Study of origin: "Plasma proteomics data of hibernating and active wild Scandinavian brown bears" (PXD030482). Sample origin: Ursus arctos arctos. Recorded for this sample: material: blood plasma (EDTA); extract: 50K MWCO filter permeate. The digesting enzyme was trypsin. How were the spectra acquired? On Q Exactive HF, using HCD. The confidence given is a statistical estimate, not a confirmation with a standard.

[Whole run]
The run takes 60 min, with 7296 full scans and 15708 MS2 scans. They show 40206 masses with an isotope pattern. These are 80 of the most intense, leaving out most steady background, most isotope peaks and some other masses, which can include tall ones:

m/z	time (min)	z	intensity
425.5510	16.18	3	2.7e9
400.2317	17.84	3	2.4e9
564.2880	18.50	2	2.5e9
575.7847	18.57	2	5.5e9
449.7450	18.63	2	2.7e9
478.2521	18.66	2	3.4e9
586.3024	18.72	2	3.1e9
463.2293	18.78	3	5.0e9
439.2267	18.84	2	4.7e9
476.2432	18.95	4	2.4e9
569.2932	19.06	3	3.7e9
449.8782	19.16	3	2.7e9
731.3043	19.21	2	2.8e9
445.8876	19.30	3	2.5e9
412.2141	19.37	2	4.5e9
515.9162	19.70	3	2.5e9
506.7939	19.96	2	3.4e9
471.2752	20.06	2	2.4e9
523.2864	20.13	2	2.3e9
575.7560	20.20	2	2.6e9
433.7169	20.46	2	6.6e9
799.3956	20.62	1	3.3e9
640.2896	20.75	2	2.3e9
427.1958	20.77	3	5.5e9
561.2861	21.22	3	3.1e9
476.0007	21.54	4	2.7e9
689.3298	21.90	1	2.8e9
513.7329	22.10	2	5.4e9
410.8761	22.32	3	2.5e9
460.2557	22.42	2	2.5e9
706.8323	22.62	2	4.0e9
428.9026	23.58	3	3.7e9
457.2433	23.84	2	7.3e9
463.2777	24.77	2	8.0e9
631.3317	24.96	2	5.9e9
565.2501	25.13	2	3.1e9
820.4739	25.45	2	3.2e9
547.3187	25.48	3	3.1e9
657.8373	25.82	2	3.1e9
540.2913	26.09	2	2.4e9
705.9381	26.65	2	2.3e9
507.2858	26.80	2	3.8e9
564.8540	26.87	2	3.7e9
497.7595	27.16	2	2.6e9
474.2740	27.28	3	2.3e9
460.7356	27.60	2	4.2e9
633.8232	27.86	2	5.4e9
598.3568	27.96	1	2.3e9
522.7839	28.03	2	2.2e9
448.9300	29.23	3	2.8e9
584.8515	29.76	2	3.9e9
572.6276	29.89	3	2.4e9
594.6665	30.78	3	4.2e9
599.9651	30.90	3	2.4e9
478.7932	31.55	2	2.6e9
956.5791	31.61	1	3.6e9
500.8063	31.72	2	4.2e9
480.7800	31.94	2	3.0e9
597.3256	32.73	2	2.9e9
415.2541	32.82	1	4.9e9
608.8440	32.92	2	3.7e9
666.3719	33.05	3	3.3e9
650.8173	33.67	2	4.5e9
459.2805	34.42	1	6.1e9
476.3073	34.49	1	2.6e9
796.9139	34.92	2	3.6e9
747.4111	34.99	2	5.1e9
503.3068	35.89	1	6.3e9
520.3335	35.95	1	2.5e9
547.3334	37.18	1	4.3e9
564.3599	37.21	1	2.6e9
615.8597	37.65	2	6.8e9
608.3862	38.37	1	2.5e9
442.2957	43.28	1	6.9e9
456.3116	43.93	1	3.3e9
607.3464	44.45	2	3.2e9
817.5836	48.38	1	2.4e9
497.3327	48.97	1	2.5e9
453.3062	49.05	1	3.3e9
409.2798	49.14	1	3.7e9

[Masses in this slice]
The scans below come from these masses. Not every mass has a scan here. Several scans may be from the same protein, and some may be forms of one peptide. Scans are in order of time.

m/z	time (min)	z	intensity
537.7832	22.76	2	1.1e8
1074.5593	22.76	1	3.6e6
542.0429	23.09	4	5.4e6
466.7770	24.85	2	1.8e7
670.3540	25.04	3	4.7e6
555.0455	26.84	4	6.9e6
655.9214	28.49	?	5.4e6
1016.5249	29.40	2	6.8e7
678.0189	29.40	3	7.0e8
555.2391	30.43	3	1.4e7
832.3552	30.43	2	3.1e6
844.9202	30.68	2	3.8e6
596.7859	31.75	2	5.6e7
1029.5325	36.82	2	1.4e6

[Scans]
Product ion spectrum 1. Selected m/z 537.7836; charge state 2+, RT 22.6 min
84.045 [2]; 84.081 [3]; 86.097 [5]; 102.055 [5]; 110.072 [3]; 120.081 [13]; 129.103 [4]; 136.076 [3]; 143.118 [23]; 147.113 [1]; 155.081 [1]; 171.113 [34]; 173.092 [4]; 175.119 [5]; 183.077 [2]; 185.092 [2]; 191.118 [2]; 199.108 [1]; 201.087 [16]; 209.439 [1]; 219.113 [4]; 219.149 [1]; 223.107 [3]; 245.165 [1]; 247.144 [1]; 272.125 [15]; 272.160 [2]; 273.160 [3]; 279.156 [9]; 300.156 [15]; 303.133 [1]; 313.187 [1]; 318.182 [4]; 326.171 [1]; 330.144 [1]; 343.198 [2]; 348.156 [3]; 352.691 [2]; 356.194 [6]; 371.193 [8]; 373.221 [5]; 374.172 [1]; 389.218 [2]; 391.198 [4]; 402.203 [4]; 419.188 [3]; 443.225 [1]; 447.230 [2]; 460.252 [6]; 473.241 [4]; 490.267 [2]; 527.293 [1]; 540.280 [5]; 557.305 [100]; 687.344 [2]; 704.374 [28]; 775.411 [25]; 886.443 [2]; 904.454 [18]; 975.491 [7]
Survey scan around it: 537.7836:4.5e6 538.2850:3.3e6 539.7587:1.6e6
Fragment annotation:
84.045,imm. E-H2O
102.055,imm. E
120.081,imm. F
143.118,a2
171.113,b2
173.092,internal-AE-CO
175.119,y1
183.077,internal-AE-H2O
185.092,internal-PS
191.118,internal-AF-CO
199.108,internal-PT
201.087,internal-AE
219.113,internal-AF
272.125,internal-AEA
272.160,a3
279.156,y5++
300.156,b3
330.144,internal-EAF-H2O
343.198,a4
348.156,internal-EAF
352.691,y6++
356.194,y3-NH3
371.193,b4
373.221,y3
443.225,y4-NH3
460.252,y4
540.280,y5-NH3
557.305,y5
687.344,y6-NH3
704.374,y6
775.411,y7
886.443,y8-H2O
904.454,y8
975.491,y9
Putative peptide: VAEAFPSPTR
Confidence: confident, 99%
From: Pentraxin family member (APCS, A0A452RBJ4, Ursus americanus)

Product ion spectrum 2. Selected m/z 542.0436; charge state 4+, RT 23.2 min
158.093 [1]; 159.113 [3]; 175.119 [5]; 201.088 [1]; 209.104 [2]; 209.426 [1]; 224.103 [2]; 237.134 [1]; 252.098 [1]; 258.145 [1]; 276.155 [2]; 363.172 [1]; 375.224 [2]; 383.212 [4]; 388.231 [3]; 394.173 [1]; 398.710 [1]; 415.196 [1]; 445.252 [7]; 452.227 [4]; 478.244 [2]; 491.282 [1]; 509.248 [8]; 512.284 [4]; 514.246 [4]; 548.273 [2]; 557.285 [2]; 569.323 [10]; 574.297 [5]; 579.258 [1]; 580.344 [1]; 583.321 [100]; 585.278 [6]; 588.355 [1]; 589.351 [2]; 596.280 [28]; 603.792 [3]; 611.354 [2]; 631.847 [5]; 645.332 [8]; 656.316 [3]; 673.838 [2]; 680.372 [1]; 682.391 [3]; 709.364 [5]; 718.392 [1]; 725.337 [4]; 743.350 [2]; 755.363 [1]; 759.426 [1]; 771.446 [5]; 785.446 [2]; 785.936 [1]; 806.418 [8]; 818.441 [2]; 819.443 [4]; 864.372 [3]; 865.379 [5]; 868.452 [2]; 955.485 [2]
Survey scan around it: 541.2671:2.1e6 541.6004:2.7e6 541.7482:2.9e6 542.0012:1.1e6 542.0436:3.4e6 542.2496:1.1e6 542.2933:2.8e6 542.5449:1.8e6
Fragment annotation:
158.093,y1-NH3
175.119,y1
258.145,internal-ISG
415.196,b3
452.227,y4
491.282,b8++
509.248,y5
579.258,y6-NH3
583.321,b10++
596.280,y6
631.847,b11++
680.372,b12++
709.364,y7
718.392,y14-H2O++
785.446,b14++
806.418,y8
Putative peptide: REEVPTLRP[Oxidation]APPPISGGGYR
Confidence: possible, 55%
Alternative assignments: REEVP[Oxidation]TLRPAPPPISGGGYR - unlikely, 15%
From: Fibrinogen beta chain (FGB, A0A8M1FDK5, Ursus maritimus), if the peptide is right

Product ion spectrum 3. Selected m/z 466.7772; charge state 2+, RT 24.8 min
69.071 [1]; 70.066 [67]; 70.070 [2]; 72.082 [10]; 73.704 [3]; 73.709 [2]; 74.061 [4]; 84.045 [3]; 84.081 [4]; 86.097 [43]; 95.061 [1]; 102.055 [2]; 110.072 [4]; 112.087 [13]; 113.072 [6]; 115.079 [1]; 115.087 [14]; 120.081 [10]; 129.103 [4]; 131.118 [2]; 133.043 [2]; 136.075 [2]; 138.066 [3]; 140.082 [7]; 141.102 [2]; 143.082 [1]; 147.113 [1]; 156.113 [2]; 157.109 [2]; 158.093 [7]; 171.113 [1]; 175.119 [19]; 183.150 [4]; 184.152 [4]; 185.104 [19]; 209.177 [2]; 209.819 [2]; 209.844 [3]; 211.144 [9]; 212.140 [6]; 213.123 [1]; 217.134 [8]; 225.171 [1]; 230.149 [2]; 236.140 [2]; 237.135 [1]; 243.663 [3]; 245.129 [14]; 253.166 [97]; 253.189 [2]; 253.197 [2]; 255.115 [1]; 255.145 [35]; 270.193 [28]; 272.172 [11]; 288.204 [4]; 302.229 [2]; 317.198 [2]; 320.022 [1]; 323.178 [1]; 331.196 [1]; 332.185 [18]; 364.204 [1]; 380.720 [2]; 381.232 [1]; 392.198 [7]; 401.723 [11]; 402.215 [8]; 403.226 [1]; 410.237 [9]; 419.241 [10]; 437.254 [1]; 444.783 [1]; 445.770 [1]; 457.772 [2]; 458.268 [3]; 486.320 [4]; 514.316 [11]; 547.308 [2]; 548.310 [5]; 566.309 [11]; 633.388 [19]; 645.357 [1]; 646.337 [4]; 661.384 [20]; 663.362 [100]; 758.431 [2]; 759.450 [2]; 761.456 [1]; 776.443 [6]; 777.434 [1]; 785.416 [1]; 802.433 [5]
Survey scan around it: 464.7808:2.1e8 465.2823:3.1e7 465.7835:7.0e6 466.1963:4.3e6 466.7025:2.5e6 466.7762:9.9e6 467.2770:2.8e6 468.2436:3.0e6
Fragment annotation:
70.066,imm. P
86.097,imm. L/I
112.087,imm. R-NH3
120.081,imm. F
157.109,y1-H2O
158.093,y1-NH3
175.119,y1
217.134,internal-PF-CO
245.129,internal-PF
253.166,b2-NH3
255.145,y2-NH3
270.193,b2
272.172,y2
331.196,b5++
332.185,y5++
392.198,internal-PFF
401.723,y6-NH3++
402.215,y3-NH3
410.237,y6++
419.241,y3
457.772,precursor-H2O++
458.268,precursor-NH3++
486.320,a4
514.316,b4
566.309,y4
633.388,a5
646.337,y5-NH3
661.384,b5
663.362,y5
758.431,b6
802.433,y6-NH3
Putative peptide: IRPFFPR
Confidence: confident, 99%
From: Fibrinogen beta chain (FGB, A0A8M1FDK5, Ursus maritimus)

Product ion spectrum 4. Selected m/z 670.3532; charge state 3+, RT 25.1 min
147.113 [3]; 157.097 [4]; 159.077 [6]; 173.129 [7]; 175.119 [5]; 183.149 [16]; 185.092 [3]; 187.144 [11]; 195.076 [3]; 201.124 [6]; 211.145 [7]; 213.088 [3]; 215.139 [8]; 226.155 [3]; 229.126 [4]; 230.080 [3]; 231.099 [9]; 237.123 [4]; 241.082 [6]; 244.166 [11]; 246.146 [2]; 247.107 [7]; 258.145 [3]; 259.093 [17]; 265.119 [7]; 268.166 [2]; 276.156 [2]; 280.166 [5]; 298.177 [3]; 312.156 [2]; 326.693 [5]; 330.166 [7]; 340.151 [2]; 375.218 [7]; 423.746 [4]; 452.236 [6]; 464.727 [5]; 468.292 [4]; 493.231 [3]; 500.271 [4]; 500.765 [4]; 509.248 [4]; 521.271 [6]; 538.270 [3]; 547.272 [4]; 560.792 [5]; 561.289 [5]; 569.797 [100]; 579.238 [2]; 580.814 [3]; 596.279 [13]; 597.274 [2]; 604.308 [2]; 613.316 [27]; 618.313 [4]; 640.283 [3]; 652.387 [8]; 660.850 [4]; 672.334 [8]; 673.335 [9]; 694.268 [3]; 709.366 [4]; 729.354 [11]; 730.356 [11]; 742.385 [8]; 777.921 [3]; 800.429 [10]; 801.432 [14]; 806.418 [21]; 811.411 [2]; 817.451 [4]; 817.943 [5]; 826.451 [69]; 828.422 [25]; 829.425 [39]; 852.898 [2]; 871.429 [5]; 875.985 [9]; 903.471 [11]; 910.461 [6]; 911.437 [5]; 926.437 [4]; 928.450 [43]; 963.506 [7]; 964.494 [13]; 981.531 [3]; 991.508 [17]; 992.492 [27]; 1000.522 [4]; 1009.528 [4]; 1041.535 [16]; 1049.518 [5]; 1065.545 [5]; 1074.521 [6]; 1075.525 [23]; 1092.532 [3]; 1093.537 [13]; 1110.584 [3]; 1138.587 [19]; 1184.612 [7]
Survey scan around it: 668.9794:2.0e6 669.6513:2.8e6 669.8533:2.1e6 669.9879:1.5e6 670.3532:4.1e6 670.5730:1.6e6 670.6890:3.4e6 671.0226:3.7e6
Fragment annotation:
175.119,y1
231.099,a2
241.082,b2-H2O
258.145,internal-ISG
259.093,b2
280.166,internal-VPT-H2O
298.177,internal-VPT
330.166,a3
340.151,b3-H2O
452.236,y9++
468.292,internal-PTLR
500.765,y10++
509.248,y5
596.279,y6
709.366,y7
777.921,y15++
806.418,y8
817.451,y16-H2O++
817.943,y16-NH3++
826.451,y16++
875.985,y17++
903.471,y9
1000.522,y10
1009.528,b9
1184.612,y12
Putative peptide: EEVPTLRP[Oxidation]APPPISGGGYR
Confidence: likely, 70%
From: Fibrinogen beta chain (FGB, A0A8M1FDK5, Ursus maritimus), if the peptide is right

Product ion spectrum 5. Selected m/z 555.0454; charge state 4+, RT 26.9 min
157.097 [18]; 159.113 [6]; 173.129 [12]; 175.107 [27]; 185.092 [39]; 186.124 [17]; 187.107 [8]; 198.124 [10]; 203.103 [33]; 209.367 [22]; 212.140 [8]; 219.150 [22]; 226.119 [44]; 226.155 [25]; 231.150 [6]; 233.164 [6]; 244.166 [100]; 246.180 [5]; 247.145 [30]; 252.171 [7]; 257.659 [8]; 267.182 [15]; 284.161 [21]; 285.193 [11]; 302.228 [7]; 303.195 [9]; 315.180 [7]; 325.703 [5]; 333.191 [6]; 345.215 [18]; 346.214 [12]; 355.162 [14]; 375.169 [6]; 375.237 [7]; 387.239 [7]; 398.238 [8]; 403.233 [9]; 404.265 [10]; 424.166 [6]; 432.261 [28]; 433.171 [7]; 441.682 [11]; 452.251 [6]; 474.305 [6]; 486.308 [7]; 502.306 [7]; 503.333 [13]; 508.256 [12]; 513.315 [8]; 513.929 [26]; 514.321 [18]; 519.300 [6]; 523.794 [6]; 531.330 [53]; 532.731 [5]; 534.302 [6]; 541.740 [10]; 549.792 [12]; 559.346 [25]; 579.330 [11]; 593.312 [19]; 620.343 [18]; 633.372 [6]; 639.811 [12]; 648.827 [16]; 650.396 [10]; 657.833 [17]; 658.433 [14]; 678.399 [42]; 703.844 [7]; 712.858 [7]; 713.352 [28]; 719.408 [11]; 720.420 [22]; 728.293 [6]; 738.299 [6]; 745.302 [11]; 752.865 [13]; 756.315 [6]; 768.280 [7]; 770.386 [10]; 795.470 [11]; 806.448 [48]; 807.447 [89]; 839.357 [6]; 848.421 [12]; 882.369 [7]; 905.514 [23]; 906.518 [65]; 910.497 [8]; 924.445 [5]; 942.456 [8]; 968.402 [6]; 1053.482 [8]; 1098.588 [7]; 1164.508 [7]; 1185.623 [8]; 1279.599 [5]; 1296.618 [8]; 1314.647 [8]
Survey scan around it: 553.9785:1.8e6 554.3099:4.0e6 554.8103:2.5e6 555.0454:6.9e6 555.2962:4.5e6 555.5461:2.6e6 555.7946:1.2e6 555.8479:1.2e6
Fragment annotation:
186.124,b2
226.155,y2-H2O
244.166,y2
257.659,b5-NH3++
267.182,b3-H2O
285.193,b3
345.215,y3
346.214,internal-VFV
355.162,internal-PQE
375.237,internal-KVF
398.238,y7++
404.265,a4
432.261,b4
452.251,b8++
474.305,internal-KVFV
503.333,a5
508.256,b9-NH3++
513.315,b5-H2O
513.929,y14+++
531.330,b5
549.792,y10++
559.346,y5
593.312,y11++
648.827,y12-H2O++
657.833,y12++
678.399,b6
712.858,y13-H2O++
713.352,y13-NH3++
770.386,y14++
795.470,y7
910.497,y8
1098.588,y10
1185.623,y11
1296.618,y12-H2O
1314.647,y12
Putative peptide: GKVFVFPQESSTDHVTLTPK
Confidence: confident, 99%
From: Pentraxin family member (APCS, A0A452RBJ4, Ursus americanus)
Further peaks fit a co-eluting peptide: TTVSVTC[Carbamidomethyl]LVK/2 at m/z 554.31, with b2 203.103, y2 246.180, y4 519.300, y5 620.343, y6 719.408, y7 806.448, y8 905.514

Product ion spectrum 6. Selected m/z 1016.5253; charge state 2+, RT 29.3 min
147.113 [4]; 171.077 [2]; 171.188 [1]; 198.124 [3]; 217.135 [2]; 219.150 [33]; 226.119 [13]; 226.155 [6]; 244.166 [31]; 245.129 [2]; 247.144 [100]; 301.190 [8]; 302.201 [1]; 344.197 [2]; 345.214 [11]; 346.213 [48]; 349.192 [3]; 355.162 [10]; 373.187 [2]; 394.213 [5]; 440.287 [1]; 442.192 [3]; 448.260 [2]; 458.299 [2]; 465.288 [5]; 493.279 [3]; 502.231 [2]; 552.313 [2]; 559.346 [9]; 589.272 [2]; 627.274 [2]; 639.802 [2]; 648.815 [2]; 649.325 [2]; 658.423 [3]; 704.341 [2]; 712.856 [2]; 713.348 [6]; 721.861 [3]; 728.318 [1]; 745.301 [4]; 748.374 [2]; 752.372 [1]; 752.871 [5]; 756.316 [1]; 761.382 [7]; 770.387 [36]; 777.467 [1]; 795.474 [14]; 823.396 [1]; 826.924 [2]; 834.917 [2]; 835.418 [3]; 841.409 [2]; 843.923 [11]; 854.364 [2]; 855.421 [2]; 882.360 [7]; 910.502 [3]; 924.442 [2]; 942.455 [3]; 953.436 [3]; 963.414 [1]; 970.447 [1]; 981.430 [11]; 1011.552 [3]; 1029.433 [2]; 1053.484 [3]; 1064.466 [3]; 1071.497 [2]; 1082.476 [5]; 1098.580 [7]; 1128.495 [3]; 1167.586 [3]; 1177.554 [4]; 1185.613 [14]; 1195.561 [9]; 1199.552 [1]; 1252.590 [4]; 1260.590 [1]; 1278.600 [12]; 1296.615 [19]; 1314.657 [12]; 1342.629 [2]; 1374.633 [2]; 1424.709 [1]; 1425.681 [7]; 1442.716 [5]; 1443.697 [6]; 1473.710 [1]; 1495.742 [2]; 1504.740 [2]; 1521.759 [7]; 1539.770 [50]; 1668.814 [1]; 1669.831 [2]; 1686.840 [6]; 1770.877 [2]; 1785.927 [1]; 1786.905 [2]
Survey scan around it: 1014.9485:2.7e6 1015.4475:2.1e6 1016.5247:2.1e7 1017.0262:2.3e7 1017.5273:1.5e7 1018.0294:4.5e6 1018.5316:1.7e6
Relative to scan 5, the neutral mass is about 185.12 Da lighter. Shared peaks include that scan's y3, y5, y7, y8, y10, y11, y12 and y14++. Moved by the same mass: that scan's b4 to 247.144 (b2 here), b5 to 346.213 (b3 here), b6 to 493.279 (b4 here).
Fragment annotation:
147.113,y1
198.124,internal-PQ-CO
217.135,internal-FP-CO
219.150,a2
226.119,internal-PQ
226.155,y2-H2O
244.166,y2
245.129,internal-FP
247.144,b2
344.197,internal-VFP
345.214,y3
346.213,b3
355.162,internal-PQE
373.187,internal-FPQ
394.213,internal-FVF
440.287,y4-H2O
442.192,internal-PQES
458.299,y4
465.288,a4
493.279,b4
502.231,internal-FPQE
559.346,y5
649.325,y12-NH3++
712.856,y13-H2O++
713.348,y13-NH3++
721.861,y13++
761.382,y14-H2O++
770.387,y14++
777.467,y7-H2O
795.474,y7
834.917,y15-H2O++
835.418,b15-H2O++
843.923,y15++
910.502,y8
1011.552,y9
1098.580,y10
1185.613,y11
1314.657,y12
1374.633,b12
1424.709,y13-H2O
1425.681,y13-NH3
1442.716,y13
1473.710,b13
1521.759,y14-H2O
1539.770,y14
1668.814,y15-H2O
1669.831,b15-H2O
1686.840,y15
1770.877,b16-H2O
Putative peptide: VFVFPQESSTDHVTLTPK
Confidence: confident, 99%
From: Pentraxin family member (APCS, A0A452RBJ4, Ursus americanus)

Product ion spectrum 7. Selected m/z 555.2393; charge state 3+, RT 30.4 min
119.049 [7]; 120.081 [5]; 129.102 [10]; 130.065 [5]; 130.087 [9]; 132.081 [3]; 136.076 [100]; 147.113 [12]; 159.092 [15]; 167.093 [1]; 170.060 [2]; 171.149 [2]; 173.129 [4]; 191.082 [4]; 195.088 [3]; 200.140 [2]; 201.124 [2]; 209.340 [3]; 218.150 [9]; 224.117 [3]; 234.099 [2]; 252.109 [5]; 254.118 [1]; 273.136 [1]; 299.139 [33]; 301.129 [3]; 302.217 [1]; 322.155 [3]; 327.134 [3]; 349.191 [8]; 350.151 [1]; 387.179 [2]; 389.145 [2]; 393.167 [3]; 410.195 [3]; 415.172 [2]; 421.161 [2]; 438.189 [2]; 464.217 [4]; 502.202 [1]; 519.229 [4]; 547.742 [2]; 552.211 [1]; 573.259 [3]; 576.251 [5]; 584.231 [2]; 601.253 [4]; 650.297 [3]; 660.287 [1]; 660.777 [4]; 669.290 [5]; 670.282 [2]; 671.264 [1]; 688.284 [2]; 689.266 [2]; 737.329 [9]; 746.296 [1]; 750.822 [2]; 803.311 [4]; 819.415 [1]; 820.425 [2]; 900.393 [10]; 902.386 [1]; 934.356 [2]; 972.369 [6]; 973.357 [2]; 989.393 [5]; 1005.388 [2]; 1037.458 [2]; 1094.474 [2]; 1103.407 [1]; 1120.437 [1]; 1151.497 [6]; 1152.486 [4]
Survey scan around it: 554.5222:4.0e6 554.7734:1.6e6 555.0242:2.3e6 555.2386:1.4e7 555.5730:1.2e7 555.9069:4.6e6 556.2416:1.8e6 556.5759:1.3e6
Fragment annotation:
129.102,y1-H2O
130.087,y1-NH3
136.076,imm. Y
147.113,y1
159.092,imm. W
167.093,internal-GH-CO
195.088,internal-GH
200.140,y2-H2O
201.124,y2-NH3
218.150,y2
252.109,internal-GGH
273.136,internal-HY-CO
299.139,a2
301.129,internal-HY
322.155,internal-YW-CO
327.134,b2
349.191,y3
350.151,internal-YW
389.145,internal-SWD
415.172,internal-GGHY
438.189,internal-WGGH
464.217,y4
519.229,y8++
547.742,y9++
552.211,internal-YSWD
576.251,y10++
650.297,y5
660.287,y11-H2O++
660.777,y11-NH3++
669.290,y11++
737.329,y6
750.822,y12++
900.393,y7
1037.458,y8
1094.474,y9
1151.497,y10
Putative peptide: YYWGGHYSWDMAK
Confidence: confident, 99%
From: Fibrinogen beta chain (FGB, A0A8M1FDK5, Ursus maritimus)

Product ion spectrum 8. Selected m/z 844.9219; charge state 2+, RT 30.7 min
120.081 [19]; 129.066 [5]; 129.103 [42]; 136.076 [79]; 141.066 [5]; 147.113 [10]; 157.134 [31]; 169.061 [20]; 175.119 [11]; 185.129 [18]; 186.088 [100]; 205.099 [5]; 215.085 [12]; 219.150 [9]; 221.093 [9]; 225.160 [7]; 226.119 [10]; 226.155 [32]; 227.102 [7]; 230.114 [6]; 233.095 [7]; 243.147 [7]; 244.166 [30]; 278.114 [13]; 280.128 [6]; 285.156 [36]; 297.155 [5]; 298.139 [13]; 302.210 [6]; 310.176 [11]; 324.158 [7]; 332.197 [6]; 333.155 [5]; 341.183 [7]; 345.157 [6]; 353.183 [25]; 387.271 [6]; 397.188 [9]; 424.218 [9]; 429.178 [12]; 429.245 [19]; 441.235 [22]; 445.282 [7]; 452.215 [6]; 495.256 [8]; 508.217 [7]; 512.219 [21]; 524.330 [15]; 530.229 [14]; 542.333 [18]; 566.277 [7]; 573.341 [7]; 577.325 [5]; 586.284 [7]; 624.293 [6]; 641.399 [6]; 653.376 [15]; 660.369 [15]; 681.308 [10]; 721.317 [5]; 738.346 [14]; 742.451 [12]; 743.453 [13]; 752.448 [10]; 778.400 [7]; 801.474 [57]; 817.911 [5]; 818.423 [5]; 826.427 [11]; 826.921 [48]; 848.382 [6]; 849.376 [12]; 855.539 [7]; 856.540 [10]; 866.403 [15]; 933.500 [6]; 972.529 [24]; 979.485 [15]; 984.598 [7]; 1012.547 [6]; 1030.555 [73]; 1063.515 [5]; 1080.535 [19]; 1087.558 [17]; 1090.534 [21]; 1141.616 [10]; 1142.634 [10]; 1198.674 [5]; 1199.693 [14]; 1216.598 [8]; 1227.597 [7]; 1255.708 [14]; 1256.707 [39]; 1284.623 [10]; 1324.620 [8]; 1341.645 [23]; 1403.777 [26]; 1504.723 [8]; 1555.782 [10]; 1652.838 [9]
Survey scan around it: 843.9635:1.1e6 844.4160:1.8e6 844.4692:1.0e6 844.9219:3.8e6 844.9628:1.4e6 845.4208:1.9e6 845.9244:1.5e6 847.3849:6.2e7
Fragment annotation:
120.081,imm. F
136.076,imm. Y
157.134,a2
185.129,b2
278.114,internal-YGG
310.176,y2
424.218,y3
495.256,y4
624.293,y5
721.317,y6-NH3
738.346,y6
848.382,y7-H2O
849.376,y7-NH3
866.403,y7
979.485,y8
1063.515,y9-NH3
1080.535,y9
1227.597,y10
1284.623,y11
1324.620,y12-NH3
1341.645,y12
1504.723,y13
Putative peptide: ALYGGFTIQNEANKY
Confidence: confident, 99%
From: Fibrinogen beta chain (FGB, A0A8M1FDK5, Ursus maritimus)

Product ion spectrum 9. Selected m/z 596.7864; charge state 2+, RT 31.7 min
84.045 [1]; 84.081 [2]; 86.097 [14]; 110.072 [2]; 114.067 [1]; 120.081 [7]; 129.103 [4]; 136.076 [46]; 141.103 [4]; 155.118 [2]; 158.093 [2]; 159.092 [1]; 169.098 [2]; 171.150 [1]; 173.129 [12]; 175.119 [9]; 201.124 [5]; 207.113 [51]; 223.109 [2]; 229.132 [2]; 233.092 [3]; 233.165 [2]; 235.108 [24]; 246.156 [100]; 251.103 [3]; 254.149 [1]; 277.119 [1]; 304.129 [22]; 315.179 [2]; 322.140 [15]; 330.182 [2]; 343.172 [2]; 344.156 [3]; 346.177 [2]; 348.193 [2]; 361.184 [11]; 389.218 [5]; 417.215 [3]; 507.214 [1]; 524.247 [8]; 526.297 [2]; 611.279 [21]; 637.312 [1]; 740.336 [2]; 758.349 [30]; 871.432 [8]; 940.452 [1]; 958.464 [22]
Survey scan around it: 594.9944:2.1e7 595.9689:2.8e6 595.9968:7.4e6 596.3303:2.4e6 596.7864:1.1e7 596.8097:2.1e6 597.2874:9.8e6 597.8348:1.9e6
Fragment annotation:
86.097,imm. L/I
120.081,imm. F
136.076,imm. Y
158.093,y1-NH3
173.129,internal-SL-CO
175.119,y1
201.124,internal-SL
207.113,a2
223.109,internal-YS-CO
229.132,y2-NH3
233.092,internal-YS-H2O
235.108,b2
246.156,y2
251.103,internal-YS
304.129,b3-H2O
322.140,b3
330.182,internal-SLF-H2O
343.172,y3-H2O
344.156,y3-NH3
348.193,internal-SLF
361.184,y3
417.215,b4-H2O
524.247,y4
611.279,y5
740.336,y6-H2O
758.349,y6
871.432,y7
940.452,y8-H2O
958.464,y8
Putative peptide: AYSLFSYN[Deamidated]AR
Confidence: confident, 99%
From: Pentraxin family member (APCS, A0A452RBJ4, Ursus americanus)

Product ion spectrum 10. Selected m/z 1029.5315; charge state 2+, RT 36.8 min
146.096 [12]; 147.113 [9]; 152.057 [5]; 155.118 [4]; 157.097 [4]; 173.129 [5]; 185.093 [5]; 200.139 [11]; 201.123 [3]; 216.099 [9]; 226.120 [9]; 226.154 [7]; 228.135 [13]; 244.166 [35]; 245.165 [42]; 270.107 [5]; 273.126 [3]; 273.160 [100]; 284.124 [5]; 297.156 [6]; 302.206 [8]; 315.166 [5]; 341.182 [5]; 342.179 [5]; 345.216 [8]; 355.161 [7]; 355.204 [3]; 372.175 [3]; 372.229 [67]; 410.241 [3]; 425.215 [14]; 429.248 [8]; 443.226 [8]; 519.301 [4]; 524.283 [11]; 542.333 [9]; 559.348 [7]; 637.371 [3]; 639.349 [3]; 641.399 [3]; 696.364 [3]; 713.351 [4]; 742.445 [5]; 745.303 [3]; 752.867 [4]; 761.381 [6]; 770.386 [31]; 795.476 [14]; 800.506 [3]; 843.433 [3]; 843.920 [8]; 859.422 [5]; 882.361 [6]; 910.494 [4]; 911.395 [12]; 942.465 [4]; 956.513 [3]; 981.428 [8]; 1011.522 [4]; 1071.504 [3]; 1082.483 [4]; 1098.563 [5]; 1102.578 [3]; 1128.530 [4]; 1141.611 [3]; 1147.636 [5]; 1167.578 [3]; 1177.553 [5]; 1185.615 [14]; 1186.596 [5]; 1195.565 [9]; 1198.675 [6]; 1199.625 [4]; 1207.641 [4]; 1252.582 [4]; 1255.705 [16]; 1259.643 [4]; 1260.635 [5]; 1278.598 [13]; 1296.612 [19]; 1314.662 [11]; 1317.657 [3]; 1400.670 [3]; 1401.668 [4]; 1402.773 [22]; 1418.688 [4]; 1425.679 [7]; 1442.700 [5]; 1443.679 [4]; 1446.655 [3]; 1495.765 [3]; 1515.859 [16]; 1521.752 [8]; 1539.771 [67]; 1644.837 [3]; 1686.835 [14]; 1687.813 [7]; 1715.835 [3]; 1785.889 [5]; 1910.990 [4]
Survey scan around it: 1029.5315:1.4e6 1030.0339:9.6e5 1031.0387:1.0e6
Against scan 6, the neutral mass is about 26.01 Da heavier. Shared peaks include scan 6's y10, y11, y12, y13, y14, y14++, y15 and y15++. Moved by the same mass: scan 6's b2 to 273.160, b3 to 372.229, b4 to 519.301, b12 to 1400.670.
Fragment annotation:
147.113,y1
173.129,internal-VT-CO
201.123,internal-VT
226.120,internal-PQ
226.154,y2-H2O
244.166,y2
245.165,a2
273.160,b2
345.216,y3
355.161,internal-PQE
372.229,b3
519.301,b4
559.348,y5
641.399,y6-NH3
713.351,y13-NH3++
761.381,y14-H2O++
770.386,y14++
795.476,y7
843.920,y15++
910.494,y8
942.465,b8-H2O
1098.563,y10
1167.578,y11-H2O
1185.615,y11
1314.662,y12
1400.670,b12
1401.668,b12 iso1
1425.679,y13-NH3
1442.700,y13
1521.752,y14-H2O
1539.771,y14
1686.835,y15
1785.889,y16
Putative peptide: [Delta:H(2)C(2)]-VFVFPQESSTDHVTLTPK
Confidence: probable, 85%
From: Pentraxin family member (APCS, A0A452RBJ4, Ursus americanus)

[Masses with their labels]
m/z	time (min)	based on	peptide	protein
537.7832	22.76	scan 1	VAEAFPSPTR	APCS
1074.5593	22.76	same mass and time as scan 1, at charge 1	VAEAFPSPTR	APCS
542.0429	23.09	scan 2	REEVPTLRP[Oxidation]APPPISGGGYR (uncertain)	FGB, if the peptide is right
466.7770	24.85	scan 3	IRPFFPR	FGB
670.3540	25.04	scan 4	EEVPTLRP[Oxidation]APPPISGGGYR (uncertain)	FGB, if the peptide is right
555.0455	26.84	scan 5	GKVFVFPQESSTDHVTLTPK	APCS
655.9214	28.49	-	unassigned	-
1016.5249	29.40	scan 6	VFVFPQESSTDHVTLTPK	APCS
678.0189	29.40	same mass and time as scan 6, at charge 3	VFVFPQESSTDHVTLTPK	APCS
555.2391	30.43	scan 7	YYWGGHYSWDMAK	FGB
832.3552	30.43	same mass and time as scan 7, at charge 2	YYWGGHYSWDMAK	FGB
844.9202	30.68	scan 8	ALYGGFTIQNEANKY	FGB
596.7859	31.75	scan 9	AYSLFSYN[Deamidated]AR	APCS
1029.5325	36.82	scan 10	[Delta:H(2)C(2)]-VFVFPQESSTDHVTLTPK	APCS

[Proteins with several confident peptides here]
- Scans 1, 5, 6, 9 and 10: 4 peptides of Pentraxin family member (APCS, A0A452RBJ4, Ursus americanus). These scans cover residues 25-44, 65-74 and 103-112 of its 224 residues.
- Scans 3, 7 and 8: 3 peptides of Fibrinogen beta chain (FGB, A0A8M1FDK5, Ursus maritimus). These scans cover residues 435-449, 527-539 and 565-571 of its 572 residues. Scans 2 and 4 may belong here too.